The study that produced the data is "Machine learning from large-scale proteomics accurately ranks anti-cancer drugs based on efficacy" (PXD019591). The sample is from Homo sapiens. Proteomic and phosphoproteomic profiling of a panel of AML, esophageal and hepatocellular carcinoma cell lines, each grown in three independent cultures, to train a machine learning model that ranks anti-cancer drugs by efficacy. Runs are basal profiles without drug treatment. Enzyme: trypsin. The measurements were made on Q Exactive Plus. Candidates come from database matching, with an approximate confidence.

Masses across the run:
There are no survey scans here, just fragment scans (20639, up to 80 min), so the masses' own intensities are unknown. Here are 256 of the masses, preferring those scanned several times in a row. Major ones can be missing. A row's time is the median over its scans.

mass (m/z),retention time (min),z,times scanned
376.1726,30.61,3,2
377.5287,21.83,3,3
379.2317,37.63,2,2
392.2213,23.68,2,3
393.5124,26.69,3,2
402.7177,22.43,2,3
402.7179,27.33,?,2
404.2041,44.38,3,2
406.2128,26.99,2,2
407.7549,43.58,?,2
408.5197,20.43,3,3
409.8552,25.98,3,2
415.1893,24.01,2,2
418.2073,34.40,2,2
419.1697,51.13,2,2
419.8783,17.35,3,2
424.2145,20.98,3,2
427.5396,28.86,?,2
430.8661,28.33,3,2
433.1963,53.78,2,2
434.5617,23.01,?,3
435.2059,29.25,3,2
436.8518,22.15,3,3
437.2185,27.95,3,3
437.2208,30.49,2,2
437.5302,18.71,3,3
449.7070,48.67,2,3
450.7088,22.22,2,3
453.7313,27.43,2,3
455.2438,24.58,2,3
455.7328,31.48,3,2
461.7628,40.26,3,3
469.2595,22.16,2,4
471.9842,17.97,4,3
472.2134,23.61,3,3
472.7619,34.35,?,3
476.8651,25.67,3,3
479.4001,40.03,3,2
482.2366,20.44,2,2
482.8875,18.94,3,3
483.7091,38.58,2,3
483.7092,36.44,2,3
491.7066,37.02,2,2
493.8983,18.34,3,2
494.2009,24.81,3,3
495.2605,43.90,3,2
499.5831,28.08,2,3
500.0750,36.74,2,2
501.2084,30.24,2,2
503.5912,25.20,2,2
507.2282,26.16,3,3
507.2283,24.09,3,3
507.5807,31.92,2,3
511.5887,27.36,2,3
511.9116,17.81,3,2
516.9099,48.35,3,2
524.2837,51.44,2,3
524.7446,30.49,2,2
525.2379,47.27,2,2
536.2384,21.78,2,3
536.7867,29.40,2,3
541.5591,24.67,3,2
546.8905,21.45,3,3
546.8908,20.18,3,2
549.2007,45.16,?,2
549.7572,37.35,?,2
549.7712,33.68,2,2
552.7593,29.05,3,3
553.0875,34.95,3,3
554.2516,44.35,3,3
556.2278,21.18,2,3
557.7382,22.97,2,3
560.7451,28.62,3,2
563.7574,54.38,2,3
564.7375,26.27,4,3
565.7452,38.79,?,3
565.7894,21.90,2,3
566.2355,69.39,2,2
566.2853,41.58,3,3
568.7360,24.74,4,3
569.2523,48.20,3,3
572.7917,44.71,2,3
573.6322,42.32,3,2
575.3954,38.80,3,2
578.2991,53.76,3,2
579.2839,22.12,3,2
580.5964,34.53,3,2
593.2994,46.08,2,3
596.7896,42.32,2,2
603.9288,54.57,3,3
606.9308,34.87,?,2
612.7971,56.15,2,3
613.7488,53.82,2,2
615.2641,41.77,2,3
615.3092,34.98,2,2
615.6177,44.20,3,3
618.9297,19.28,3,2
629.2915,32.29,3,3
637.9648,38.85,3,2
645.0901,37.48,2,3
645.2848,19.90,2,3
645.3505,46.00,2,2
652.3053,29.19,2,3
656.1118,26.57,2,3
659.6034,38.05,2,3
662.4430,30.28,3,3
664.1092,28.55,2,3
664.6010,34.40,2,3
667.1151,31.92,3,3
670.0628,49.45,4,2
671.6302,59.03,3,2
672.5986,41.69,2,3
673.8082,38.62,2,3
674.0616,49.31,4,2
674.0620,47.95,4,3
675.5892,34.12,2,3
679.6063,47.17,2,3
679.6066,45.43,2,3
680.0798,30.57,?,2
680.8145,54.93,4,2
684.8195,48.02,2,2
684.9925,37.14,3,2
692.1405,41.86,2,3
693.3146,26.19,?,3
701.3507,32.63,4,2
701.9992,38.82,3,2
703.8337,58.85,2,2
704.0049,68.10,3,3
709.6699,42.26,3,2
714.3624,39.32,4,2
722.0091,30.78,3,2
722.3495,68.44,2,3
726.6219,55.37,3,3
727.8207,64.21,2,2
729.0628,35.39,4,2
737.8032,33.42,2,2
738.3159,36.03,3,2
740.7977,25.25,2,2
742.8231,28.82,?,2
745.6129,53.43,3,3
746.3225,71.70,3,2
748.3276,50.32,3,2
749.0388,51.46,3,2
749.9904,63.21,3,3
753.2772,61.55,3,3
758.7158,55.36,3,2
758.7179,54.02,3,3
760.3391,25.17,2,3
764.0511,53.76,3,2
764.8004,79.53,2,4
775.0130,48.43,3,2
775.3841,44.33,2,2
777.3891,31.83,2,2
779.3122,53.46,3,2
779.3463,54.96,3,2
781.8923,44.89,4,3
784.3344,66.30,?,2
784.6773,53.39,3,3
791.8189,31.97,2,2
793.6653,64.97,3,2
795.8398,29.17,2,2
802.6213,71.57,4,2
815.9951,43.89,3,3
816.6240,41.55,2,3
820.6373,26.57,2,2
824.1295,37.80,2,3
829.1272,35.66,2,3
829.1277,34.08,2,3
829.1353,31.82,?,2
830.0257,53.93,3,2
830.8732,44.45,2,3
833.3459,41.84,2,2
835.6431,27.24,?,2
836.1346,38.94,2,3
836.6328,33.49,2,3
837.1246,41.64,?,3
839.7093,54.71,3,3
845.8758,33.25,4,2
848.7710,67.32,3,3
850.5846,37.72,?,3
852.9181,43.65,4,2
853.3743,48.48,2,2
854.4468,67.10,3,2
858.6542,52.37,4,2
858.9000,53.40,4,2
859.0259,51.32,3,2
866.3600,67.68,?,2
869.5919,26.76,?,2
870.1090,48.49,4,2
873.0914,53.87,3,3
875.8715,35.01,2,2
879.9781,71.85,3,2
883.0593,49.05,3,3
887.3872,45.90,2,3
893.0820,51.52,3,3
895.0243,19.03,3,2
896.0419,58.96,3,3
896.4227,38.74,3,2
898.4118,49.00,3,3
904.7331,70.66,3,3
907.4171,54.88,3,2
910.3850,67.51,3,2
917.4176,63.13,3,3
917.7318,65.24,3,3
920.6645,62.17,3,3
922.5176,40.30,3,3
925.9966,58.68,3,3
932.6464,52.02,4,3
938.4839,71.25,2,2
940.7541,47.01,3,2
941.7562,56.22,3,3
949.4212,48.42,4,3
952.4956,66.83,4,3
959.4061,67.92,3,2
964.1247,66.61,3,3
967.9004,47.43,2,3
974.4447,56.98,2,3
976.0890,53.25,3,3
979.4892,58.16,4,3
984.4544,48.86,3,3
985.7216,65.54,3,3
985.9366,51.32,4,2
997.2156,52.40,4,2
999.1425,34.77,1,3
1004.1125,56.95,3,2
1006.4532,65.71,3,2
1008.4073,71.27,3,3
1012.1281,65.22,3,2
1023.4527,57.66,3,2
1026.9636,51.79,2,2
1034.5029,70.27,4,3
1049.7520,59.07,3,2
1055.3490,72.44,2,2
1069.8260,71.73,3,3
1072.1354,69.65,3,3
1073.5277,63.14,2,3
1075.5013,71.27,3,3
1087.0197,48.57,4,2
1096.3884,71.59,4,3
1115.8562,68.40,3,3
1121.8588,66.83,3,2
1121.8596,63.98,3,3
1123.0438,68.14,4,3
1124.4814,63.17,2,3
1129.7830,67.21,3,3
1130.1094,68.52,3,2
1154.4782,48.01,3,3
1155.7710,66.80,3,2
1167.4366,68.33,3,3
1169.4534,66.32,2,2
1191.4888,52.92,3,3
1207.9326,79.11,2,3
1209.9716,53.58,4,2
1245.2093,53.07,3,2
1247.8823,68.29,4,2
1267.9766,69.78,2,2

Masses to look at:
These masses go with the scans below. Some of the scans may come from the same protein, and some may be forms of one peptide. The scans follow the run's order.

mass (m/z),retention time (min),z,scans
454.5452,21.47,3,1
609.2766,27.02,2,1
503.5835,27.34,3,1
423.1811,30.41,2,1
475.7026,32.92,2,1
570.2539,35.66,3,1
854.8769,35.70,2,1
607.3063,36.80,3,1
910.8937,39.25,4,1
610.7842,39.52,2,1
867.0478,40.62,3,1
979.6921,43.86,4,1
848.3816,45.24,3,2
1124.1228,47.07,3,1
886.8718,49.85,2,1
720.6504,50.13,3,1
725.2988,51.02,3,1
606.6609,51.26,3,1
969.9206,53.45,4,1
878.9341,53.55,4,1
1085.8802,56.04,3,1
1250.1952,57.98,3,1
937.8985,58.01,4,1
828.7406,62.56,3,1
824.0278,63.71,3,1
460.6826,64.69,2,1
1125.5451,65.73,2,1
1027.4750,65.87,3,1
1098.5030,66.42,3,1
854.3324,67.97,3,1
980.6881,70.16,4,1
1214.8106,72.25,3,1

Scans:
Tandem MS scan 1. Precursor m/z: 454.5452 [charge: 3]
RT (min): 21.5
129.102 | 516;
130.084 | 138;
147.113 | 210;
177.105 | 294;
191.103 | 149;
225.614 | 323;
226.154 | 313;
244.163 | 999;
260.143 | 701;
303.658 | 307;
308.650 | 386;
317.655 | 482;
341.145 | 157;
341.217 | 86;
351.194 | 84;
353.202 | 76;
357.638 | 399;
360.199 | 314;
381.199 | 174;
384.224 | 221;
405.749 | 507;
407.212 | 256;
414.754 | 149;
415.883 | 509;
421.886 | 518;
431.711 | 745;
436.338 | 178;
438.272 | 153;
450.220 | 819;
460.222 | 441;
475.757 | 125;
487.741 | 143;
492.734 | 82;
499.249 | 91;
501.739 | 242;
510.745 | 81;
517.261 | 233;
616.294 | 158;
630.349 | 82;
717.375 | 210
Assignment: RSHS[+79.9663]PSIDGTPK, probability 0.99
Annotation: 129.102 -> y1-H2O | 130.084 -> y1-NH3 | 147.113 -> y1 | 191.103 -> b3(2+) | 225.614 -> b4-H3PO4(2+) | 226.154 -> y2-H2O | 244.163 -> y2 | 317.655 -> b6-H3PO4(2+) | 353.202 -> a3 | 357.638 -> b6-H2O(2+) | 381.199 -> b3 | 384.224 -> y4-H2O | 421.886 -> p-H3PO4(3+) | 431.711 -> b8-H3PO4(2+) | 450.220 -> b4-H3PO4 | 460.222 -> b9-H3PO4(2+) | 499.249 -> y5-H2O | 510.745 -> b10-H3PO4(2+) | 517.261 -> y5 | 630.349 -> y6 | 717.375 -> y7

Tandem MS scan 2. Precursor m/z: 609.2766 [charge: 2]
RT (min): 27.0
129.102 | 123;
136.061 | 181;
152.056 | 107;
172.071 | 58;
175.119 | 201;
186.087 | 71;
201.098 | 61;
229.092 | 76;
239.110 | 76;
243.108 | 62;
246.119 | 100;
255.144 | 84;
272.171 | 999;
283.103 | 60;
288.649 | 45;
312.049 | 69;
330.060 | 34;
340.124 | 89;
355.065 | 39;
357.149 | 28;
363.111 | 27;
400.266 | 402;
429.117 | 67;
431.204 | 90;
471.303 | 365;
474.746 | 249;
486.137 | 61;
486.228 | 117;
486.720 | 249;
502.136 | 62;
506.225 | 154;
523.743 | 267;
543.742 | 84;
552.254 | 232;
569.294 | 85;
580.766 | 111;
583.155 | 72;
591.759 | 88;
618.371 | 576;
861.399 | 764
Assignment: GGGGQY[+79.9663]FAKPR, probability 0.99
Annotation: 172.071 -> b3 | 175.119 -> y1 | 186.087 -> internal GQ | 201.098 -> a4 | 229.092 -> b4 | 243.108 -> internal GGQ | 255.144 -> y2-NH3 | 272.171 -> y2 | 340.124 -> b5-NH3 | 357.149 -> b5 | 400.266 -> y3 | 429.117 -> internal GQY[+79.9663] | 431.204 -> y6(2+) | 471.303 -> y4 | 486.137 -> internal GGQY[+79.9663] | 486.720 -> y7-NH3(2+) | 523.743 -> y8(2+) | 543.742 -> y9-NH3(2+) | 552.254 -> y9(2+) | 580.766 -> y10(2+) | 583.155 -> b6-NH3 | 618.371 -> y5 | 861.399 -> y6

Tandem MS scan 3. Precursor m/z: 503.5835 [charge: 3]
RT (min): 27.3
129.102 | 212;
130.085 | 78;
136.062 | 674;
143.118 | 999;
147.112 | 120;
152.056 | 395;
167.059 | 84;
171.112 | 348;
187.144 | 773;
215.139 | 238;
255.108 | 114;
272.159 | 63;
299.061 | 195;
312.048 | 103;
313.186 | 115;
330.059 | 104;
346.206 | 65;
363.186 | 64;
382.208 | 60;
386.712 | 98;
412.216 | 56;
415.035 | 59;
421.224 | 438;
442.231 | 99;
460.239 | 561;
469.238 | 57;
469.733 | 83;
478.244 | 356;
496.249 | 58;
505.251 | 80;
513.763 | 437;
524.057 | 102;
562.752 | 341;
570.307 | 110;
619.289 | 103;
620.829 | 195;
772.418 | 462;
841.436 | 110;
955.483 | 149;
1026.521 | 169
Assignment: AVTIANS[+79.9663]PSKPSEK, probability 0.99
Annotation: 129.102 -> y1-H2O | 130.085 -> y1-NH3 | 143.118 -> a2 | 147.112 -> y1 | 171.112 -> b2 | 187.144 -> internal TI-CO | 215.139 -> internal TI | 272.159 -> b3 | 313.186 -> internal PSK | 363.186 -> y3 | 386.712 -> y7(2+) | 421.224 -> y8-H3PO4(2+) | 442.231 -> y4-H2O | 460.239 -> y4 | 478.244 -> y9-H3PO4(2+) | 513.763 -> y10-H3PO4(2+) | 562.752 -> y10(2+) | 570.307 -> y11-H3PO4(2+) | 619.289 -> y11(2+) | 620.829 -> y12-H3PO4(2+) | 772.418 -> y7 | 841.436 -> y8-H3PO4 | 955.483 -> y9-H3PO4 | 1026.521 -> y10-H3PO4

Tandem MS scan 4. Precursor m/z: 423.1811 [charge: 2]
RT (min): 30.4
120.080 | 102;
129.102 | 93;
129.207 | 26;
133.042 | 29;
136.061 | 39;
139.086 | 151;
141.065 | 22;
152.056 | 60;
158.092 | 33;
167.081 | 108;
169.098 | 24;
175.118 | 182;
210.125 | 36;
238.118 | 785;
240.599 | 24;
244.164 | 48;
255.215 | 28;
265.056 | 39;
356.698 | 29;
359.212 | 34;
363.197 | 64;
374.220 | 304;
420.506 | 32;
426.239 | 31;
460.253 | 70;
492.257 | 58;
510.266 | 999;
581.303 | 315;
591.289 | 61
Assignment: S[+79.9663]PAFTSR, probability 0.98
Annotation: 120.080 -> imm F | 158.092 -> y1-NH3 | 167.081 -> b2-H3PO4 | 169.098 -> internal PA | 175.118 -> y1 | 238.118 -> b3-H3PO4 | 265.056 -> b2 | 363.197 -> y3 | 492.257 -> y4-H2O | 510.266 -> y4 | 581.303 -> y5

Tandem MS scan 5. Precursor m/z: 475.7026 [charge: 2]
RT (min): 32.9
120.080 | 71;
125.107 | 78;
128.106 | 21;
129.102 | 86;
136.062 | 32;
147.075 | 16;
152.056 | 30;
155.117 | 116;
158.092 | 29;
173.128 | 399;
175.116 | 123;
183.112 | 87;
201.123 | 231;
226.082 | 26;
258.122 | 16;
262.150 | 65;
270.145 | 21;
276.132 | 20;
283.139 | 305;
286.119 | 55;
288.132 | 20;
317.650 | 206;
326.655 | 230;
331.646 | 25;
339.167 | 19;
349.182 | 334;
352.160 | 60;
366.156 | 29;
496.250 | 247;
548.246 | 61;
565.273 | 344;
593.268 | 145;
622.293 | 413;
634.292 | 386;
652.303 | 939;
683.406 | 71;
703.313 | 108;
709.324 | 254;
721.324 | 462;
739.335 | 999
Assignment: LSSS[+79.9663]FSSR, probability 0.98
Annotation: 120.080 -> imm F | 158.092 -> y1-NH3 | 173.128 -> a2 | 175.116 -> y1 | 183.112 -> b2-H2O | 201.123 -> b2 | 262.150 -> y2 | 270.145 -> b3-H2O | 283.139 -> y5-H3PO4(2+) | 326.655 -> y6-H3PO4(2+) | 349.182 -> y3 | 496.250 -> y4 | 565.273 -> y5-H3PO4 | 652.303 -> y6-H3PO4 | 739.335 -> y7-H3PO4

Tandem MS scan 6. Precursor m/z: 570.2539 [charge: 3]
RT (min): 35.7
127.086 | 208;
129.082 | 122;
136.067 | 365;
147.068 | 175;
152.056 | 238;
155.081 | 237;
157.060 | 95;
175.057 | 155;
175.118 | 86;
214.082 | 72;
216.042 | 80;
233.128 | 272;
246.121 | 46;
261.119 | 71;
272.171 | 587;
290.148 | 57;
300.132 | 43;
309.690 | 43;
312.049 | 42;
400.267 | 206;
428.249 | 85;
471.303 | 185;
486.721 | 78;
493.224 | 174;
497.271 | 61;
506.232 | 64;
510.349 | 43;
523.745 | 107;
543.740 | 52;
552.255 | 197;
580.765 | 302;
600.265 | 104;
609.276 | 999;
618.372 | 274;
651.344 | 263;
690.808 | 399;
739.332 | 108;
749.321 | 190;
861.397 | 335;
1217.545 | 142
Compared with scan 2, this peptide measures about 491.20 Da heavier. The peaks in common include scan 2's y2, y3, y4, y5, y6, y8(2+), y9(2+) and y10(2+).
Assignment: SSGPYGGGGQY[+79.9663]FAKPR, probability 0.99
Annotation: 127.086 -> internal GP-CO | 155.081 -> internal GP | 157.060 -> b2-H2O | 175.118 -> y1 | 214.082 -> b3-H2O | 216.042 -> imm Y(ph) | 272.171 -> y2 | 300.132 -> internal GGGQ | 309.690 -> y5(2+) | 400.267 -> y3 | 471.303 -> y4 | 486.721 -> y7-NH3(2+) | 493.224 -> y13(3+) | 523.745 -> y8(2+) | 543.740 -> y9-NH3(2+) | 552.255 -> y9(2+) | 580.765 -> y10(2+) | 609.276 -> y11(2+) | 618.372 -> y5 | 690.808 -> y12(2+) | 739.332 -> y13(2+) | 861.397 -> y6 | 1217.545 -> y11

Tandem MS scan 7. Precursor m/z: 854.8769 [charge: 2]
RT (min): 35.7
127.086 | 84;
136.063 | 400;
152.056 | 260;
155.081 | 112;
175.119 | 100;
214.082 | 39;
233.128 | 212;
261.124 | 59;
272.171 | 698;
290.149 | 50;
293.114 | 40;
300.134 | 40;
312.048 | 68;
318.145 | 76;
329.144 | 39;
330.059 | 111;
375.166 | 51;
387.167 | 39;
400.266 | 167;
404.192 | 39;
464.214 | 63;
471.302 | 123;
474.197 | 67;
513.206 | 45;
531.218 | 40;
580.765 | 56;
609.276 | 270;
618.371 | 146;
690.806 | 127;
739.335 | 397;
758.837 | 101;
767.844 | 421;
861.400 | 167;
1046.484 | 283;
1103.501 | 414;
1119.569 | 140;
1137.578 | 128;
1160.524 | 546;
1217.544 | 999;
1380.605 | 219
The same neutral mass as scan 6, at another charge and at about the same time. Shared peaks include scan 6's y4, y5, y6, y10(2+), y11, y11(2+), y12(2+) and y13(2+).
Assignment: SSGPYGGGGQY[+79.9663]FAKPR, probability 0.99
Annotation: 127.086 -> internal GP-CO | 155.081 -> internal GP | 175.119 -> y1 | 214.082 -> b3-H2O | 233.128 -> internal PY-CO | 261.124 -> internal PY | 272.171 -> y2 | 318.145 -> internal GPY | 329.144 -> b4 | 375.166 -> internal GPYG | 400.266 -> y3 | 471.302 -> y4 | 474.197 -> b5-H2O | 531.218 -> b6-H2O | 580.765 -> y10(2+) | 609.276 -> y11(2+) | 618.371 -> y5 | 690.806 -> y12(2+) | 739.335 -> y13(2+) | 767.844 -> y14(2+) | 861.400 -> y6 | 1046.484 -> y8 | 1103.501 -> y9 | 1160.524 -> y10 | 1217.544 -> y11 | 1380.605 -> y12

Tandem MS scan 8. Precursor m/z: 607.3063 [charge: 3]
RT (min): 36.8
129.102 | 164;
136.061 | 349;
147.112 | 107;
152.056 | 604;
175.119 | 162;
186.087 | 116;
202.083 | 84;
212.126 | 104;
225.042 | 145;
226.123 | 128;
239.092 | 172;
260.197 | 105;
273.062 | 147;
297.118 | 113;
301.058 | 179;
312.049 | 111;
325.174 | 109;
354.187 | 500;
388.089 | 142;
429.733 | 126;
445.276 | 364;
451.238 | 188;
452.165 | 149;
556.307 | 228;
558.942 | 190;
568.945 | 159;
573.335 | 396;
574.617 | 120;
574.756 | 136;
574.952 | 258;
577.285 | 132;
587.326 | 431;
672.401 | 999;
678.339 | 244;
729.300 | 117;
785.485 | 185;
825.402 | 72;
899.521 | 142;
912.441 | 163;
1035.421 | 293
Assignment: ARGS[+79.9663]PPTSSNIVQGQIK, probability 0.99
Annotation: 129.102 -> y1-H2O | 147.112 -> y1 | 186.087 -> internal QG | 202.083 -> internal SN | 226.123 -> b5-H3PO4(2+) | 260.197 -> y2 | 325.174 -> b7-H3PO4(2+) | 354.187 -> b4-H3PO4 | 445.276 -> y4 | 451.238 -> b5-H3PO4 | 452.165 -> b4 | 556.307 -> y5-NH3 | 573.335 -> y5 | 574.756 -> b11(2+) | 672.401 -> y6 | 729.300 -> b7-H2O | 785.485 -> y7 | 899.521 -> y8 | 1035.421 -> b10

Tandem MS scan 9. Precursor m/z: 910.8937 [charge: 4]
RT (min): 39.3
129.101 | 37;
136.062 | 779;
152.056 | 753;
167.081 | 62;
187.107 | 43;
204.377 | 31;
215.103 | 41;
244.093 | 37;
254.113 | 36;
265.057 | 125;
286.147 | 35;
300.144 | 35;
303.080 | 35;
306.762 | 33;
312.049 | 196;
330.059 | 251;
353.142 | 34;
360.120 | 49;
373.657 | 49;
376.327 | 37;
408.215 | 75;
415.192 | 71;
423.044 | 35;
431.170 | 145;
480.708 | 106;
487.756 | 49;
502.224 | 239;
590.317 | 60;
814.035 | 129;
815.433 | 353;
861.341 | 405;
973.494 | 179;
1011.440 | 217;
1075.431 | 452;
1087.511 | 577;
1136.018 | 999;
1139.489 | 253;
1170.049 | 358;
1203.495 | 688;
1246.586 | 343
Assignment: REESPM[+15.9949]DVDQPS[+79.9663]PSAQDTQSIASDGTPQGEKEK, probability 0.85
Annotation: 129.101 -> y1-H2O | 187.107 -> internal DV-CO | 215.103 -> internal DV | 244.093 -> internal DQ | 265.057 -> internal PS[+79.9663] | 286.147 -> b2 | 300.144 -> b5(2+) | 360.120 -> internal PM[+15.9949]D | 373.657 -> b6(2+) | 408.215 -> y7(2+) | 415.192 -> b3 | 431.170 -> b7(2+) | 480.708 -> b8(2+) | 502.224 -> b4 | 590.317 -> y5 | 815.433 -> y7 | 861.341 -> b7 | 973.494 -> y9 | 1011.440 -> b9-CH4SO | 1075.431 -> b9 | 1087.511 -> y21(2+) | 1139.489 -> b10-CH4SO | 1203.495 -> b10 | 1246.586 -> y12

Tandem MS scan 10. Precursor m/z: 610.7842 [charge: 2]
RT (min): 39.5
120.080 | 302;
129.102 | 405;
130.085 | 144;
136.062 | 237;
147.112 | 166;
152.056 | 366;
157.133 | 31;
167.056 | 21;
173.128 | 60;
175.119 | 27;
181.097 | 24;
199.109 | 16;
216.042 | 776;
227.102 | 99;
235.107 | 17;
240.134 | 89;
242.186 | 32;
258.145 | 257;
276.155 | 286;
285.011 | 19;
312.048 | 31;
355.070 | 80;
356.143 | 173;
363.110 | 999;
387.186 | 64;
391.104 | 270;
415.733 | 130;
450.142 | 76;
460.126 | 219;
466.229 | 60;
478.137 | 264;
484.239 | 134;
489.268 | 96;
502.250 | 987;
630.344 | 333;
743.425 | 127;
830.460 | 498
Assignment: Y[+79.9663]FSLKPEEK, probability 0.99
Annotation: 120.080 -> imm F | 129.102 -> y1-H2O | 130.085 -> y1-NH3 | 147.112 -> y1 | 199.109 -> internal PE-CO | 216.042 -> a1 | 227.102 -> internal PE | 235.107 -> internal FS | 242.186 -> internal LK | 258.145 -> y2-H2O | 276.155 -> y2 | 356.143 -> internal PEE | 363.110 -> a2 | 387.186 -> y3-H2O | 391.104 -> b2 | 415.733 -> y7(2+) | 450.142 -> a3 | 460.126 -> b3-H2O | 478.137 -> b3 | 484.239 -> y4-H2O | 489.268 -> y8(2+) | 502.250 -> y4 | 630.344 -> y5 | 743.425 -> y6 | 830.460 -> y7

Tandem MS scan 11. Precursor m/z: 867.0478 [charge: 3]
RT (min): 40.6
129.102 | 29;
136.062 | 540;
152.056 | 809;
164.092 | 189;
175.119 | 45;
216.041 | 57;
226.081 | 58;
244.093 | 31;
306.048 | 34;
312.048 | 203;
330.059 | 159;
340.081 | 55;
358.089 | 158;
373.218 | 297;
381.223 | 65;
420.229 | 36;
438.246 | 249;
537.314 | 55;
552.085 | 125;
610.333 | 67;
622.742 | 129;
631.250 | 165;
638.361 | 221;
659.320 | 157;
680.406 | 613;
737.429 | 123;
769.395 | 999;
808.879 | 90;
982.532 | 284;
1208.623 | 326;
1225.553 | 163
Assignment: QSRPC[+57.0215]MEENELY[+79.9663]SSAVTVGPHK, probability 0.75
Annotation: 129.102 -> y1-H2O | 216.041 -> imm Y(ph) | 381.223 -> y3 | 438.246 -> y4 | 537.314 -> y5 | 622.742 -> b10-NH3(2+) | 631.250 -> b10(2+) | 638.361 -> y6 | 737.429 -> y7 | 982.532 -> y10 | 1225.553 -> y11

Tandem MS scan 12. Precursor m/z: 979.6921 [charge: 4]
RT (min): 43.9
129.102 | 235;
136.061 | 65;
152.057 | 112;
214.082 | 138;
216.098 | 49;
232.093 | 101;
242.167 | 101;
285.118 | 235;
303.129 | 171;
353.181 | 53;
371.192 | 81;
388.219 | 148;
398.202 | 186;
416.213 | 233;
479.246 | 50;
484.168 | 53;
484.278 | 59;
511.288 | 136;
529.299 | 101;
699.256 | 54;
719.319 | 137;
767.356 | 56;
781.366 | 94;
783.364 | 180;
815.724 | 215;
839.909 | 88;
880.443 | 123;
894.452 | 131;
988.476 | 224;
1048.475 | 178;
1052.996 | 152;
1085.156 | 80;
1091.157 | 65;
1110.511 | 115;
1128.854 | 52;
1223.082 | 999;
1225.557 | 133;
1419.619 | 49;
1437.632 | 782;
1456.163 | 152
Assignment: SGSALLQSQS[+79.9663]STEDPKDEPAELKPDSEDLSSQSSASK, probability 0.25; alternatively SGSALLQSQSS[+79.9663]TEDPKDEPAELKPDSEDLSSQSSASK, probability 0.25; alternatively SGSALLQS[+79.9663]QSSTEDPKDEPAELKPDSEDLSSQSSASK, probability 0.25; alternatively SGSALLQSQSST[+79.9663]EDPKDEPAELKPDSEDLSSQSSASK, probability 0.15
These differ only in where the modification sits.
Annotation (best match): 129.102 -> y1-H2O | 214.082 -> b3-H2O | 216.098 -> internal QS | 232.093 -> b3 | 285.118 -> b4-H2O | 303.129 -> b4 | 388.219 -> a5 | 398.202 -> b5-H2O | 416.213 -> b5 | 479.246 -> y5 | 511.288 -> b6-H2O | 529.299 -> b6 | 719.319 -> y14(2+) | 781.366 -> y8 | 783.364 -> y15(2+) | 815.724 -> y23(3+) | 839.909 -> y16(2+) | 894.452 -> y9 | 988.476 -> y19(2+) | 1052.996 -> y20(2+) | 1110.511 -> y21(2+) | 1223.082 -> y23(2+) | 1225.557 -> y12 | 1419.619 -> y14-H2O | 1437.632 -> y14

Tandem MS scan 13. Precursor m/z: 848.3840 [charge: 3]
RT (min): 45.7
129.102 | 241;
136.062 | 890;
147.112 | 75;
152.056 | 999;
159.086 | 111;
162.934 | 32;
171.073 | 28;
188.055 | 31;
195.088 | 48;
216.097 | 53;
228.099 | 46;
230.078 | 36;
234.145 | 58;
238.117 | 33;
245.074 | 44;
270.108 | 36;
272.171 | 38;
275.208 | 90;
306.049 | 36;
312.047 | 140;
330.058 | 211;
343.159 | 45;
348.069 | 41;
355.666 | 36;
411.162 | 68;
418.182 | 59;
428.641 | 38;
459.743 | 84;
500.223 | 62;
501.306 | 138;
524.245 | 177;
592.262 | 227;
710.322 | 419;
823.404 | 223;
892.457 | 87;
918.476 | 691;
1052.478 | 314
Assignment: HGTDLWIDNMSSAVPNHS[+79.9663]PEKK, probability 0.99
Annotation: 129.102 -> y1-H2O | 147.112 -> y1 | 195.088 -> b2 | 230.078 -> internal DN | 275.208 -> y2 | 343.159 -> internal IDN | 355.666 -> b6(2+) | 411.162 -> b4 | 459.743 -> y8-H3PO4(2+) | 500.223 -> y8-NH3(2+) | 501.306 -> y4 | 524.245 -> b5 | 592.262 -> b10(2+) | 710.322 -> b6 | 823.404 -> b7 | 918.476 -> y8-H3PO4 | 1052.478 -> b9

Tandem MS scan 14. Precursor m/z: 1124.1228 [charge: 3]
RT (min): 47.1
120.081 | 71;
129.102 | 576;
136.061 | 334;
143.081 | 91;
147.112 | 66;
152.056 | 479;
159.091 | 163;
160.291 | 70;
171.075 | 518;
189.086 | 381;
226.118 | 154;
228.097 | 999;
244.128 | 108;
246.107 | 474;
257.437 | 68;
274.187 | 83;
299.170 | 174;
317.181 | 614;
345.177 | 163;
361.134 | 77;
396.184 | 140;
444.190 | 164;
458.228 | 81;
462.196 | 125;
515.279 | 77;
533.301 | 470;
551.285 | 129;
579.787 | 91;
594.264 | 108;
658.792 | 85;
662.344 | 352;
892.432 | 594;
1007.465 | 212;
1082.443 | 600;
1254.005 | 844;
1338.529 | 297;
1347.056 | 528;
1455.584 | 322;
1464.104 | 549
Assignment: STGVSFWTQDSDENEQEQQS[+79.9663]DTEEGSNKK, probability 0.50; alternatively STGVSFWTQDS[+79.9663]DENEQEQQSDTEEGSNKK, probability 0.35
These differ only in where the modification sits.
Annotation (best match): 120.081 -> imm F | 129.102 -> y1-H2O | 147.112 -> y1 | 159.091 -> imm W | 171.075 -> b2-H2O | 189.086 -> b2 | 226.118 -> internal GVS-H2O | 228.097 -> b3-H2O | 244.128 -> internal GVS | 246.107 -> b3 | 317.181 -> a4 | 345.177 -> b4 | 533.301 -> y5 | 662.344 -> y6 | 892.432 -> y8 | 1007.465 -> y9 | 1082.443 -> y19-H3PO4(2+)

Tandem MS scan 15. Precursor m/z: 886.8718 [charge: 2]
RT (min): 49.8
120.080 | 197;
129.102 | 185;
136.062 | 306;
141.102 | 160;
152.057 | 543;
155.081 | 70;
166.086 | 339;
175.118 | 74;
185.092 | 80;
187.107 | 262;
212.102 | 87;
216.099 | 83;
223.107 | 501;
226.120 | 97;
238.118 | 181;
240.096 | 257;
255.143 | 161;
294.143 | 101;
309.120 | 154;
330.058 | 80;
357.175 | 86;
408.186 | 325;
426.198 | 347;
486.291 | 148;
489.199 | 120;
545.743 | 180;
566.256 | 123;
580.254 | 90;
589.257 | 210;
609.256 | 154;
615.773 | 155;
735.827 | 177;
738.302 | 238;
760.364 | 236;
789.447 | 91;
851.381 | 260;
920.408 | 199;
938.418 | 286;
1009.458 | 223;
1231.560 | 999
Assignment: VSSTS[+79.9663]PSTGEHELSAGF, probability 0.55; alternatively VSS[+79.9663]TSPSTGEHELSAGF, probability 0.25; alternatively VSST[+79.9663]SPSTGEHELSAGF, probability 0.05
These differ only in where the modification sits.
Annotation (best match): 120.080 -> imm F | 166.086 -> y1 | 187.107 -> b2 | 216.099 -> internal SAG | 223.107 -> y2 | 294.143 -> y3 | 357.175 -> b4-H2O | 760.364 -> y7 | 1231.560 -> y12

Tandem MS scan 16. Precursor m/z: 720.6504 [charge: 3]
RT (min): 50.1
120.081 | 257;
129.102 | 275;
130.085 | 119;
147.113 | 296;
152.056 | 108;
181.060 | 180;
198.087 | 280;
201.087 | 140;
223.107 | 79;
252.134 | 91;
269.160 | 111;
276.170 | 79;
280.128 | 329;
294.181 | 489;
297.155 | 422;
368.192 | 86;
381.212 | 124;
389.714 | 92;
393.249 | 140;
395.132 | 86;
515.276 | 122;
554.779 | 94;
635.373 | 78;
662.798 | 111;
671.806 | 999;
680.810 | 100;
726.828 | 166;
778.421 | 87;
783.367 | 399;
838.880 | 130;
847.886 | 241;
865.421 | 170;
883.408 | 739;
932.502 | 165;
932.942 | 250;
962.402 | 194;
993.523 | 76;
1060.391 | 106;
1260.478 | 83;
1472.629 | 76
Assignment: S[+79.9663]QVAELNDDDKDDEIVFK, probability 0.99
Annotation: 120.081 -> imm F | 129.102 -> y1-H2O | 130.085 -> y1-NH3 | 147.113 -> y1 | 198.087 -> b2-H3PO4 | 201.087 -> internal AE | 276.170 -> y2-H2O | 294.181 -> y2 | 297.155 -> b3-H3PO4 | 368.192 -> b4-H3PO4 | 393.249 -> y3 | 395.132 -> b3 | 554.779 -> y9(2+) | 635.373 -> y5 | 726.828 -> y12(2+) | 783.367 -> y13(2+) | 838.880 -> y14-H2O(2+) | 847.886 -> y14(2+) | 865.421 -> y7 | 883.408 -> y15(2+) | 932.942 -> y16(2+) | 993.523 -> y8

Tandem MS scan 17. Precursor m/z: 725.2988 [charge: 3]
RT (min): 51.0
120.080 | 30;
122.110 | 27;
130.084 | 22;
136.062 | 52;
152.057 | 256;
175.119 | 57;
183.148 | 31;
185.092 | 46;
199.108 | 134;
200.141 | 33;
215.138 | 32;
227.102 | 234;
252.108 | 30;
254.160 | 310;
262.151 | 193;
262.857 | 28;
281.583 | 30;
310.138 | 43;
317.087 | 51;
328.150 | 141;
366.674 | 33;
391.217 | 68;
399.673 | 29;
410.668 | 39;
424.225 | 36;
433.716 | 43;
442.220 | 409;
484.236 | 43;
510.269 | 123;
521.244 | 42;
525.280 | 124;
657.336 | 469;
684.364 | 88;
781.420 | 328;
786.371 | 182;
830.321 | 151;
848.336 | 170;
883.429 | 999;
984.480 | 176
Assignment: RPTS[+79.9663]TSSS[+79.9663]PETPEFSTFR, probability 0.30; alternatively RPTSTSS[+79.9663]S[+79.9663]PETPEFSTFR, probability 0.15; alternatively RPT[+79.9663]STSSS[+79.9663]PETPEFSTFR, probability 0.15; alternatively RPTST[+79.9663]SSS[+79.9663]PETPEFSTFR, probability 0.10
These differ only in where the modification sits.
Annotation (best match): 120.080 -> imm F | 175.119 -> y1 | 199.108 -> internal PT | 227.102 -> internal PE | 254.160 -> b2 | 310.138 -> internal PET-H2O | 328.150 -> internal PET | 424.225 -> b4-H3PO4 | 442.220 -> y7(2+) | 484.236 -> y8-NH3(2+) | 510.269 -> y4 | 525.280 -> b5-H3PO4 | 657.336 -> y5 | 786.371 -> y6 | 883.429 -> y7 | 984.480 -> y8

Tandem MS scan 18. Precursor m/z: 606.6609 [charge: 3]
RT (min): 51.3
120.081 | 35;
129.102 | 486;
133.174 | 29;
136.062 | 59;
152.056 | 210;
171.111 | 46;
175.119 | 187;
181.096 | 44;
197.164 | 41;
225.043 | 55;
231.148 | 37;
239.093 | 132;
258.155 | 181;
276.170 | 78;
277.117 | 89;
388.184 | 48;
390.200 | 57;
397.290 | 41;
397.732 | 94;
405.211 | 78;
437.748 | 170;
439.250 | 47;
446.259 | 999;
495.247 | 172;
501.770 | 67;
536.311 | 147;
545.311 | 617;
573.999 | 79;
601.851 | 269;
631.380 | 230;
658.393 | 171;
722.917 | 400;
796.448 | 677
Assignment: KFELLPTPPLS[+79.9663]PSRR, probability 0.95
Annotation: 120.081 -> imm F | 175.119 -> y1 | 258.155 -> y4(2+) | 276.170 -> b2 | 277.117 -> internal FE | 388.184 -> b3-NH3 | 390.200 -> internal FEL | 397.732 -> y7-H3PO4(2+) | 405.211 -> b3 | 446.259 -> y8-H3PO4(2+) | 495.247 -> y8(2+) | 545.311 -> y10-H3PO4(2+) | 573.999 -> p-H3PO4(3+) | 601.851 -> y11-H3PO4(2+) | 631.380 -> b5 | 658.393 -> y12-H3PO4(2+) | 722.917 -> y13-H3PO4(2+) | 796.448 -> y14-H3PO4(2+)

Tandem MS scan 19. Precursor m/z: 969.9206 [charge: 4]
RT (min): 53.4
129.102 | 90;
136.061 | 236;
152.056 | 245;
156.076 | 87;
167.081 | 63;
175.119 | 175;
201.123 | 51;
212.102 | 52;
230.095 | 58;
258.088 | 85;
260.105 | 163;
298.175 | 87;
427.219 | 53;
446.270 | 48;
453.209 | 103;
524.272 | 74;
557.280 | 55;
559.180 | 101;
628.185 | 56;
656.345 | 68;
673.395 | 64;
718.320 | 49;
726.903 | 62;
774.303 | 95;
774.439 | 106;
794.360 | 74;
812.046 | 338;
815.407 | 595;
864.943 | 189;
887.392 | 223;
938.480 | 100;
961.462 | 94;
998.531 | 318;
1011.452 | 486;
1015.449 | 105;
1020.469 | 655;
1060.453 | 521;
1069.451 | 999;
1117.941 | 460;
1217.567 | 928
Assignment: KS[+79.9663]MSEDGGLQESNPC[+57.0215]ADDFVSASTADVSHTNLGTIR, probability 0.50; alternatively KSMS[+79.9663]EDGGLQESNPC[+57.0215]ADDFVSASTADVSHTNLGTIR, probability 0.40
These differ only in where the modification sits.
Annotation (best match): 175.119 -> y1 | 446.270 -> y4 | 559.180 -> internal PC[+57.0215]ADD | 673.395 -> y6 | 774.303 -> b8-H3PO4 | 774.439 -> y7 | 812.046 -> y23(3+) | 815.407 -> y16(2+) | 864.943 -> y17(2+) | 887.392 -> b9-H3PO4 | 938.480 -> y18(2+) | 998.531 -> y9 | 1015.449 -> b10-H3PO4 | 1217.567 -> y23(2+)

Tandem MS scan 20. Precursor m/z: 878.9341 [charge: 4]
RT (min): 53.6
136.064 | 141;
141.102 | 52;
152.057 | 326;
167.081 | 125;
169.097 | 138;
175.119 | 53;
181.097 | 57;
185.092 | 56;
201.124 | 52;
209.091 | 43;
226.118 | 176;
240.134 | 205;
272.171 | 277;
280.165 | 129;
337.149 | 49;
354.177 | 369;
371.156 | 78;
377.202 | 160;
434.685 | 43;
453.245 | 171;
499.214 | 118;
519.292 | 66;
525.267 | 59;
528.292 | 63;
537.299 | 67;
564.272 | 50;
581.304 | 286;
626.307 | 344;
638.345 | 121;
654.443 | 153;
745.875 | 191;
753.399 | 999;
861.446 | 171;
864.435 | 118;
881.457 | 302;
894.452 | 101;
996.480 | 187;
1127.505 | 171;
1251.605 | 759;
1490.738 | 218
Assignment: QTPT[+79.9663]PPTTQLPQQVQPSLPAAPSADQPQQQPR, probability 0.25; alternatively QT[+79.9663]PTPPTTQLPQQVQPSLPAAPSADQPQQQPR, probability 0.25; alternatively QTPTPPT[+79.9663]TQLPQQVQPSLPAAPSADQPQQQPR, probability 0.20; alternatively QTPTPPTT[+79.9663]QLPQQVQPSLPAAPSADQPQQQPR, probability 0.20
These differ only in where the modification sits.
Annotation (best match): 141.102 -> internal PA-CO | 167.081 -> internal PS-H2O | 169.097 -> internal PA | 175.119 -> y1 | 185.092 -> internal PS | 201.124 -> internal SL | 226.118 -> internal PQ | 240.134 -> internal PAA | 272.171 -> y2 | 354.177 -> internal PQQ | 371.156 -> internal PSAD | 377.202 -> y6(2+) | 453.245 -> internal PQQV | 499.214 -> internal PSADQ | 525.267 -> internal PPTTQ | 528.292 -> y4 | 537.299 -> internal PSLPAA | 581.304 -> internal PQQVQ | 626.307 -> y11(2+) | 745.875 -> y14(2+) | 753.399 -> y6 | 864.435 -> y7-NH3 | 881.457 -> y7 | 894.452 -> y17(2+) | 996.480 -> y8 | 1127.505 -> b10-H2O | 1251.605 -> y11 | 1490.738 -> y14

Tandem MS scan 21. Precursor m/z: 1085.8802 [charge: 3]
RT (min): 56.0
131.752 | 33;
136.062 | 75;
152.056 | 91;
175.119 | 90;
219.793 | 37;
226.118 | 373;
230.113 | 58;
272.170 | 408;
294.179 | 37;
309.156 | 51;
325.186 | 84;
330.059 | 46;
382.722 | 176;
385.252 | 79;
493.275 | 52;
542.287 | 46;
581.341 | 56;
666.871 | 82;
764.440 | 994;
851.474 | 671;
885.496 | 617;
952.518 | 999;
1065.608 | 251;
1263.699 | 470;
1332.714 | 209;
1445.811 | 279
Assignment: LAQTQSSGPQTSTTPQVLS[+79.9663]PTITSPPNALPR, probability 0.90
Annotation: 175.119 -> y1 | 226.118 -> internal PQ | 230.113 -> internal QT | 272.170 -> y2 | 309.156 -> internal PPN | 325.186 -> internal PQV | 382.722 -> y7(2+) | 385.252 -> y3 | 493.275 -> internal PPNAL | 542.287 -> b5 | 666.871 -> y13-H3PO4(2+) | 764.440 -> y7 | 851.474 -> y8 | 885.496 -> y17-H3PO4(2+) | 952.518 -> y9 | 1065.608 -> y10 | 1263.699 -> y12 | 1332.714 -> y13-H3PO4 | 1445.811 -> y14-H3PO4

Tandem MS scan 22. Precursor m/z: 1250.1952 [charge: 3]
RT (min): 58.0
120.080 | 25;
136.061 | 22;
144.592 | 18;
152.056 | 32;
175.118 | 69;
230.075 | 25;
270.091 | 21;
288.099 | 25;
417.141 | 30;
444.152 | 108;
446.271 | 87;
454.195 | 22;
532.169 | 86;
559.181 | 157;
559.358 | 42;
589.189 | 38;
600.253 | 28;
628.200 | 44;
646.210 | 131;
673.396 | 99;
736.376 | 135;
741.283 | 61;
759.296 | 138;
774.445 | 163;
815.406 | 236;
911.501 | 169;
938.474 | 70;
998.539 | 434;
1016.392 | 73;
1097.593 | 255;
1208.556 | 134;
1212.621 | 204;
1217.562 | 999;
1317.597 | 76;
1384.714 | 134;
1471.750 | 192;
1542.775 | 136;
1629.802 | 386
Assignment: SMS[+79.9663]EDGGLQESNPC[+57.0215]ADDFVSASTADVSHTNLGTIR, probability 0.80; alternatively S[+79.9663]MSEDGGLQESNPC[+57.0215]ADDFVSASTADVSHTNLGTIR, probability 0.15
These differ only in where the modification sits.
Annotation (best match): 120.080 -> imm F | 175.118 -> y1 | 230.075 -> internal DGG | 288.099 -> b3-H3PO4 | 417.141 -> b4-H3PO4 | 444.152 -> internal PC[+57.0215]AD | 446.271 -> y4 | 532.169 -> b5-H3PO4 | 559.181 -> internal PC[+57.0215]ADD | 559.358 -> y5 | 589.189 -> b6-H3PO4 | 646.210 -> b7-H3PO4 | 673.396 -> y6 | 736.376 -> y14(2+) | 759.296 -> b8-H3PO4 | 774.445 -> y7 | 815.406 -> y16(2+) | 911.501 -> y8 | 938.474 -> y18(2+) | 998.539 -> y9 | 1016.392 -> b10-H3PO4 | 1097.593 -> y10 | 1208.556 -> y23-H2O(2+) | 1212.621 -> y11 | 1217.562 -> y23(2+) | 1384.714 -> y13 | 1471.750 -> y14 | 1542.775 -> y15 | 1629.802 -> y16

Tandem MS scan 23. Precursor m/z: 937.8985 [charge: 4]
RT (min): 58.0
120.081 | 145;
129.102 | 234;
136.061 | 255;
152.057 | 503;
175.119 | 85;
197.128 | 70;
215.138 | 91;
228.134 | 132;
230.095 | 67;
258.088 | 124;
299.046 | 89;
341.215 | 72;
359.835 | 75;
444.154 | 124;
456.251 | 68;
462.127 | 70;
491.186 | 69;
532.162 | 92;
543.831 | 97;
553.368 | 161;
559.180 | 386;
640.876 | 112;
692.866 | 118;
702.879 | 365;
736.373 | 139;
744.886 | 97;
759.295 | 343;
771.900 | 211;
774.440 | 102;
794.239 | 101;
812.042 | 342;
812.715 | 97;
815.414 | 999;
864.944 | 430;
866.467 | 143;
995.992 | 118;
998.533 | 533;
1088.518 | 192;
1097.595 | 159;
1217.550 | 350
Assignment: S[+79.9663]MSEDGGLQESNPC[+57.0215]ADDFVSASTADVSHTNLGTIR, probability 0.55; alternatively SMS[+79.9663]EDGGLQESNPC[+57.0215]ADDFVSASTADVSHTNLGTIR, probability 0.30
These differ only in where the modification sits.
Annotation (best match): 120.081 -> imm F | 175.119 -> y1 | 197.128 -> internal TI-H2O | 215.138 -> internal TI | 228.134 -> internal NL | 230.095 -> internal PC[+57.0215]-CO | 258.088 -> internal PC[+57.0215] | 299.046 -> b2 | 444.154 -> internal PC[+57.0215]AD | 456.251 -> y8(2+) | 462.127 -> internal C[+57.0215]ADD | 532.162 -> b5-H3PO4 | 559.180 -> internal PC[+57.0215]ADD | 692.866 -> y13(2+) | 736.373 -> y14(2+) | 759.295 -> b8-H3PO4 | 771.900 -> y15(2+) | 774.440 -> y7 | 812.042 -> y23(3+) | 815.414 -> y16(2+) | 864.944 -> y17(2+) | 995.992 -> y19(2+) | 998.533 -> y9 | 1097.595 -> y10 | 1217.550 -> y23(2+)

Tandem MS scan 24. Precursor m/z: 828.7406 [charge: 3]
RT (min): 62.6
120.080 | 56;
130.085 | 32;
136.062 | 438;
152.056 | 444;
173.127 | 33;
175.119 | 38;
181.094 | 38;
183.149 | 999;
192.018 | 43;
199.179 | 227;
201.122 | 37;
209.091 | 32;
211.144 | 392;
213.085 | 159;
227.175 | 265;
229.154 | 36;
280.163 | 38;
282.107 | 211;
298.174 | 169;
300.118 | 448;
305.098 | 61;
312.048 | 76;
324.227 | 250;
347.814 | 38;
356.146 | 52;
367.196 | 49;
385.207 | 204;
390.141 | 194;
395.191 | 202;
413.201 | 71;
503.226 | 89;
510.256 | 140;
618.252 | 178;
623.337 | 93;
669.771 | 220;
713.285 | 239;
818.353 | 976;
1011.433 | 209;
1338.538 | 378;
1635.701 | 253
Assignment: LLPIPDSLPISPDDGQHADIY[+79.9663]K, probability 0.90
Annotation: 130.085 -> y1-NH3 | 173.127 -> internal SL-CO | 183.149 -> internal LP-CO | 199.179 -> a2 | 201.122 -> internal SL | 211.144 -> internal LP | 213.085 -> internal PD | 227.175 -> b2 | 280.163 -> internal SLP-H2O | 282.107 -> internal PDS-H2O | 298.174 -> internal SLP | 300.118 -> internal PDS | 324.227 -> b3 | 390.141 -> y2 | 413.201 -> internal IPDS | 503.226 -> y3 | 510.256 -> internal PIPDS | 618.252 -> y4 | 623.337 -> internal PIPDSL | 669.771 -> y11(2+) | 713.285 -> y12(2+) | 818.353 -> y14(2+) | 1011.433 -> y8 | 1338.538 -> y11 | 1635.701 -> y14

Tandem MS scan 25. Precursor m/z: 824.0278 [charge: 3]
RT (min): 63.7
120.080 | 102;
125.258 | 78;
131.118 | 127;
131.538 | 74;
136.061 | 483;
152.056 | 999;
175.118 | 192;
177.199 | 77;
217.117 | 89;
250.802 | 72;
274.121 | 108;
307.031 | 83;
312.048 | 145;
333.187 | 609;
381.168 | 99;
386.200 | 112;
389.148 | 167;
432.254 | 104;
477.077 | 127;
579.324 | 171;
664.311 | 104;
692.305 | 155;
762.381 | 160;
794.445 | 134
Assignment: LC[+57.0215]DFGVSGQLIDSM[+15.9949]ANS[+79.9663]FVGTR, probability 0.85
Annotation: 120.080 -> imm F | 175.118 -> y1 | 274.121 -> b2 | 333.187 -> y3 | 386.200 -> internal SGQL | 389.148 -> b3 | 432.254 -> y4 | 579.324 -> y5 | 664.311 -> a6 | 692.305 -> b6 | 762.381 -> y7-H3PO4

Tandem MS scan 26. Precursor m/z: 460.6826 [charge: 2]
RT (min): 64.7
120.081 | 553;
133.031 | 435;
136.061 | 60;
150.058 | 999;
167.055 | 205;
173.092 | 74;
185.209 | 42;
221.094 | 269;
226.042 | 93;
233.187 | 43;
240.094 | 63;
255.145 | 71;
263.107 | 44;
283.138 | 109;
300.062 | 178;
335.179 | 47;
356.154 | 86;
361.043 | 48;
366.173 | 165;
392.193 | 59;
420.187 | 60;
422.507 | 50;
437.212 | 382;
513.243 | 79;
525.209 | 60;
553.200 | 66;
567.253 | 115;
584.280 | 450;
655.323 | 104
Assignment: ATS[+79.9663]NVFAM, probability 0.95; alternatively AT[+79.9663]SNVFAM, probability 0.05
These differ only in where the modification sits.
Annotation (best match): 120.081 -> imm F | 150.058 -> y1 | 173.092 -> b2 | 221.094 -> y2 | 356.154 -> b4-H3PO4 | 525.209 -> a5 | 553.200 -> b5

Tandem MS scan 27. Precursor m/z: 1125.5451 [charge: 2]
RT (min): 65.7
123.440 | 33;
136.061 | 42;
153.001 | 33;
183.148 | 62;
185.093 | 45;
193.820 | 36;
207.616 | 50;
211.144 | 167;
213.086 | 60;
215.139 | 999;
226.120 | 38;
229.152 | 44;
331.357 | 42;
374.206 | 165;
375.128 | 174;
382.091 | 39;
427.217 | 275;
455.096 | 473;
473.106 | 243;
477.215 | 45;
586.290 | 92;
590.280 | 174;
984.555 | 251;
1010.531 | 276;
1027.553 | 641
Assignment: HGLTSGSAS[+79.9663]PPPPALPLYPDPV, probability 0.50
Annotation: 215.139 -> y2 | 374.206 -> internal PLY | 427.217 -> y4 | 586.290 -> internal PLYPD | 590.280 -> y5 | 984.555 -> y9

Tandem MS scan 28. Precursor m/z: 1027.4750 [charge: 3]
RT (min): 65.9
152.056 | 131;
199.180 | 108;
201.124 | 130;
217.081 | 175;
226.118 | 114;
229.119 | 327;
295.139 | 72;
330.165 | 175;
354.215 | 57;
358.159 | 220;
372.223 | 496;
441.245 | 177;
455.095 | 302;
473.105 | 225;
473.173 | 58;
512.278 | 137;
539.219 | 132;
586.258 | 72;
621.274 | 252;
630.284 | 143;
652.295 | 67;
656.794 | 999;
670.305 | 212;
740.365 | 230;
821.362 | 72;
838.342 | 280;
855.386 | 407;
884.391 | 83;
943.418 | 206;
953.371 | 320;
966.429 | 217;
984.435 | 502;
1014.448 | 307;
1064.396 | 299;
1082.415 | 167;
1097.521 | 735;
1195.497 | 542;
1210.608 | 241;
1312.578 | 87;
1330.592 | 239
Assignment: VEEPSQC[+57.0215]LASGTAISELIIEDNNAS[+79.9663]PQK, probability 0.99
Annotation: 201.124 -> a2 | 217.081 -> internal SE | 226.118 -> internal PQ | 229.119 -> b2 | 330.165 -> a3 | 354.215 -> y3-H2O | 358.159 -> b3 | 372.223 -> y3 | 441.245 -> y4-H3PO4 | 512.278 -> y5-H3PO4 | 539.219 -> y4 | 652.295 -> b6-H2O | 670.305 -> b6 | 740.365 -> y7-H3PO4 | 838.342 -> y7 | 855.386 -> y8-H3PO4 | 943.418 -> b8 | 953.371 -> y8 | 984.435 -> y9-H3PO4 | 1014.448 -> b9 | 1064.396 -> y9-H2O | 1082.415 -> y9 | 1097.521 -> y10-H3PO4 | 1195.497 -> y10 | 1210.608 -> y11-H3PO4 | 1312.578 -> b13-H2O | 1330.592 -> b13

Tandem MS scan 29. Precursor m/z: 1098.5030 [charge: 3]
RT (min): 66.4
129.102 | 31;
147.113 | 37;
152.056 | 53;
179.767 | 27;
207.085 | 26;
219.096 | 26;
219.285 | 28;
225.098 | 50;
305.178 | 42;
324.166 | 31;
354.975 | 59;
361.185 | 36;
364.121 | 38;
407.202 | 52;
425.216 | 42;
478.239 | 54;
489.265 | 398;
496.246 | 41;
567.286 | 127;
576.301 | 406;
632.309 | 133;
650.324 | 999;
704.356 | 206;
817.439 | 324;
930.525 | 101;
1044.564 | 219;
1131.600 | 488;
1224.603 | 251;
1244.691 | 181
Assignment: HSVTAAT[+79.9663]PPPS[+79.9663]PTSGESGDLLSNLLQSPSSAK, probability 0.50; alternatively HSVTAAT[+79.9663]PPPSPTSGES[+79.9663]GDLLSNLLQSPSSAK, probability 0.15; alternatively HSVTAAT[+79.9663]PPPSPTS[+79.9663]GESGDLLSNLLQSPSSAK, probability 0.10; alternatively HSVTAAT[+79.9663]PPPSPT[+79.9663]SGESGDLLSNLLQSPSSAK, probability 0.05
These differ only in where the modification sits.
Annotation (best match): 129.102 -> y1-H2O | 147.113 -> y1 | 207.085 -> b2-H2O | 225.098 -> b2 | 305.178 -> y3 | 324.166 -> b3 | 407.202 -> b4-H2O | 425.216 -> b4 | 478.239 -> b5-H2O | 489.265 -> y5 | 496.246 -> b5 | 567.286 -> b6 | 576.301 -> y6 | 650.324 -> b7-H3PO4 | 704.356 -> y7 | 817.439 -> y8 | 930.525 -> y9 | 1044.564 -> y10 | 1131.600 -> y11 | 1224.603 -> y25-H3PO4(2+) | 1244.691 -> y12

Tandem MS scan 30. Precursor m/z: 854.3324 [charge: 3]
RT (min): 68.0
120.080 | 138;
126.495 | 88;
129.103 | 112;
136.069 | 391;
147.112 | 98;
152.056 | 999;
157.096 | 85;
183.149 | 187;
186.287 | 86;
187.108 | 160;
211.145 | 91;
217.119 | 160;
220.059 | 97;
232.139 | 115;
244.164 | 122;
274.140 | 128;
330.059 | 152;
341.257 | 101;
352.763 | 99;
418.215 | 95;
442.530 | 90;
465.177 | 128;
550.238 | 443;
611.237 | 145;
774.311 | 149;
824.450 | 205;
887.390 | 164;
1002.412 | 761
Assignment: HGSEEAYIDPIAMEY[+79.9663]Y[+79.9663]NWGR, probability 0.90
Annotation: 232.139 -> y2 | 418.215 -> y3 | 550.238 -> b10(2+) | 611.237 -> b6 | 774.311 -> b7 | 887.390 -> b8 | 1002.412 -> b9

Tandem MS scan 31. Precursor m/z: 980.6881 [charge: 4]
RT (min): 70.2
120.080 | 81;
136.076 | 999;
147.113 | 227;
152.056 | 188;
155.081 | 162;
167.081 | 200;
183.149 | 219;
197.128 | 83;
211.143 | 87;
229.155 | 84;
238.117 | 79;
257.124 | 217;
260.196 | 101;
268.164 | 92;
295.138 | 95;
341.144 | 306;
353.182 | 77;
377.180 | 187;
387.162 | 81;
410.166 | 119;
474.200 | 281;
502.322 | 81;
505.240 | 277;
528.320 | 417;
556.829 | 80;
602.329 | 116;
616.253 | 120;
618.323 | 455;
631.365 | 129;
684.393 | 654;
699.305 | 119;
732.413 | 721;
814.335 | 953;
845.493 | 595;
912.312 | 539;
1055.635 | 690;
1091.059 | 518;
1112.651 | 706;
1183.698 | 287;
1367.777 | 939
Assignment: TFQQIQEEEDDDYPGSYS[+79.9663]PQDPSAGPLLTEELIK, probability 0.65; alternatively TFQQIQEEEDDDYPGS[+79.9663]YSPQDPSAGPLLTEELIK, probability 0.20
These differ only in where the modification sits.
Annotation (best match): 120.080 -> imm F | 136.076 -> imm Y | 147.113 -> y1 | 155.081 -> internal PG | 183.149 -> internal PL-CO | 211.143 -> internal PL | 257.124 -> internal QQ | 260.196 -> y2 | 268.164 -> internal GPL | 341.144 -> internal PQD | 377.180 -> b3 | 502.322 -> y4 | 505.240 -> b4 | 528.320 -> y9(2+) | 556.829 -> y10(2+) | 618.323 -> b5 | 631.365 -> y5 | 684.393 -> y13(2+) | 732.413 -> y6 | 845.493 -> y7 | 1055.635 -> y9 | 1091.059 -> y21-H3PO4(2+) | 1112.651 -> y10 | 1183.698 -> y11 | 1367.777 -> y13

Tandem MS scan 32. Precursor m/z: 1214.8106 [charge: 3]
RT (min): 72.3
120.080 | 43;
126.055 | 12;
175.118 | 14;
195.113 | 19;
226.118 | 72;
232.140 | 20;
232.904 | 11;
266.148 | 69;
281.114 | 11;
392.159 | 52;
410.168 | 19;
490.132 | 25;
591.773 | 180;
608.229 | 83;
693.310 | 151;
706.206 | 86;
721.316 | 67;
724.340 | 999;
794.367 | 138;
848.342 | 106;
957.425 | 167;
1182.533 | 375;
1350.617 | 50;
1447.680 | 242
Assignment: [-17.0265]-QAS[+79.9663]TGSELC[+57.0215]SPS[+79.9663]PGSGSFGEEPPAPQYTGPFC[+57.0215]GR, probability 0.20; alternatively [-17.0265]-QAS[+79.9663]TGSELC[+57.0215]S[+79.9663]PSPGSGSFGEEPPAPQYTGPFC[+57.0215]GR, probability 0.20; alternatively [-17.0265]-QAS[+79.9663]TGS[+79.9663]ELC[+57.0215]SPSPGSGSFGEEPPAPQYTGPFC[+57.0215]GR, probability 0.10; alternatively [-17.0265]-QAST[+79.9663]GSELC[+57.0215]SPS[+79.9663]PGSGSFGEEPPAPQYTGPFC[+57.0215]GR, probability 0.05
These differ only in where the modification sits.
Annotation (best match): 120.080 -> imm F | 175.118 -> y1 | 195.113 -> internal PP | 226.118 -> internal PQ | 232.140 -> y2 | 266.148 -> internal PPA | 410.168 -> b5-H3PO4 | 490.132 -> b5-H2O | 591.773 -> y10(2+) | 693.310 -> y6 | 706.206 -> b7-H2O | 724.340 -> y13(2+) | 794.367 -> y7 | 957.425 -> y8 | 1182.533 -> y10 | 1350.617 -> y12 | 1447.680 -> y13

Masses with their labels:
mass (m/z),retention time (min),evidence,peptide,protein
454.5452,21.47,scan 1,RSHS[+79.9663]PSIDGTPK,PAPOLG
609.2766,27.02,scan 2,GGGGQY[+79.9663]FAKPR,HNRNPA1 (or a close relative)
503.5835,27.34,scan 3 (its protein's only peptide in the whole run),AVTIANS[+79.9663]PSKPSEK,SRFBP1 (rests on one peptide)
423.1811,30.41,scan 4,S[+79.9663]PAFTSR,HUWE1
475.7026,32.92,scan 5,LSSS[+79.9663]FSSR,BAZ1A
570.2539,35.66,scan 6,SSGPYGGGGQY[+79.9663]FAKPR,HNRNPA1
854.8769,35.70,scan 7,SSGPYGGGGQY[+79.9663]FAKPR,HNRNPA1
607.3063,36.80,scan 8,ARGS[+79.9663]PPTSSNIVQGQIK,WDR7
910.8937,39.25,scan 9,REESPM[+15.9949]DVDQPS[+79.9663]PSAQDTQSIASDGTPQGEKEK,HUWE1
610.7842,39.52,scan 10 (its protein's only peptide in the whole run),Y[+79.9663]FSLKPEEK,CD2AP (rests on one peptide)
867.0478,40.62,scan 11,QSRPC[+57.0215]MEENELY[+79.9663]SSAVTVGPHK (uncertain),"DOK2, if the peptide is right"
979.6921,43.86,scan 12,SGSALLQSQS[+79.9663]STEDPKDEPAELKPDSEDLSSQSSASK (site uncertain),RNF20
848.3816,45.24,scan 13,HGTDLWIDNMSSAVPNHS[+79.9663]PEKK,ARFGAP2
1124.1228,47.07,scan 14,STGVSFWTQDSDENEQEQQS[+79.9663]DTEEGSNKK (site uncertain),PPP1R12A
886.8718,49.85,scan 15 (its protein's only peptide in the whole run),VSSTS[+79.9663]PSTGEHELSAGF (site uncertain),CCR1 (rests on one peptide)
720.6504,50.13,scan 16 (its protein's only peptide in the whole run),S[+79.9663]QVAELNDDDKDDEIVFK,NIFK (rests on one peptide)
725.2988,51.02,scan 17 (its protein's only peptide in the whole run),RPTS[+79.9663]TSSS[+79.9663]PETPEFSTFR (only a guess),"HIDE1, if the peptide is right (rests on one peptide)"
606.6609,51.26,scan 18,KFELLPTPPLS[+79.9663]PSRR,MYC
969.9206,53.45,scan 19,KS[+79.9663]MSEDGGLQESNPC[+57.0215]ADDFVSASTADVSHTNLGTIR (site uncertain),AVL9
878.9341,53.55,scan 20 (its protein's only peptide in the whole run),QTPT[+79.9663]PPTTQLPQQVQPSLPAAPSADQPQQQPR (site uncertain),EP300 (rests on one peptide)
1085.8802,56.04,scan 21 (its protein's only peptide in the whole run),LAQTQSSGPQTSTTPQVLS[+79.9663]PTITSPPNALPR,CDC27 (rests on one peptide)
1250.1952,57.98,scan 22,SMS[+79.9663]EDGGLQESNPC[+57.0215]ADDFVSASTADVSHTNLGTIR (site uncertain),AVL9
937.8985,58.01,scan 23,S[+79.9663]MSEDGGLQESNPC[+57.0215]ADDFVSASTADVSHTNLGTIR (site uncertain),AVL9
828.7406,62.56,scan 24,LLPIPDSLPISPDDGQHADIY[+79.9663]K,RUBCN
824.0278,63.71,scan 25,LC[+57.0215]DFGVSGQLIDSM[+15.9949]ANS[+79.9663]FVGTR,MAP2K2 (or a close relative)
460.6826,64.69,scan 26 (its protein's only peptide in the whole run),ATS[+79.9663]NVFAM (site uncertain),MYL12A (or a close relative) (rests on one peptide)
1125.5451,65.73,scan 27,HGLTSGSAS[+79.9663]PPPPALPLYPDPV (only a guess),"ZNF592, if the peptide is right"
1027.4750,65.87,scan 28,VEEPSQC[+57.0215]LASGTAISELIIEDNNAS[+79.9663]PQK,RIF1
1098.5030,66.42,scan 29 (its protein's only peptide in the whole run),HSVTAAT[+79.9663]PPPS[+79.9663]PTSGESGDLLSNLLQSPSSAK (site uncertain),XPO6 (rests on one peptide)
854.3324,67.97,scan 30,HGSEEAYIDPIAMEY[+79.9663]Y[+79.9663]NWGR,LAT2
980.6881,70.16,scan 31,TFQQIQEEEDDDYPGSYS[+79.9663]PQDPSAGPLLTEELIK (site uncertain),RPRD1B
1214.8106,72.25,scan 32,[-17.0265]-QAS[+79.9663]TGSELC[+57.0215]SPS[+79.9663]PGSGSFGEEPPAPQYTGPFC[+57.0215]GR (only a guess),"SASH3, if the peptide is right"

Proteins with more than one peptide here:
- Scans 2, 6 and 7: 2 peptides of Heterogeneous nuclear ribonucleoprotein A1 (HNRNPA1, P09651). These scans cover residues 337-352 of its 372 residues. 1 of the peptides could also come from a close relative.
- Scans 4 and 9: 2 peptides of E3 ubiquitin-protein ligase HUWE1 (HUWE1, Q7Z6Z7). These scans cover residues 3127-3133 and 3805-3837 of its 4374 residues.
- Scans 19, 22 and 23: 2 peptides of Late secretory pathway protein AVL9 homolog (AVL9, Q8NBF6). These scans cover residues 243-278 of its 648 residues.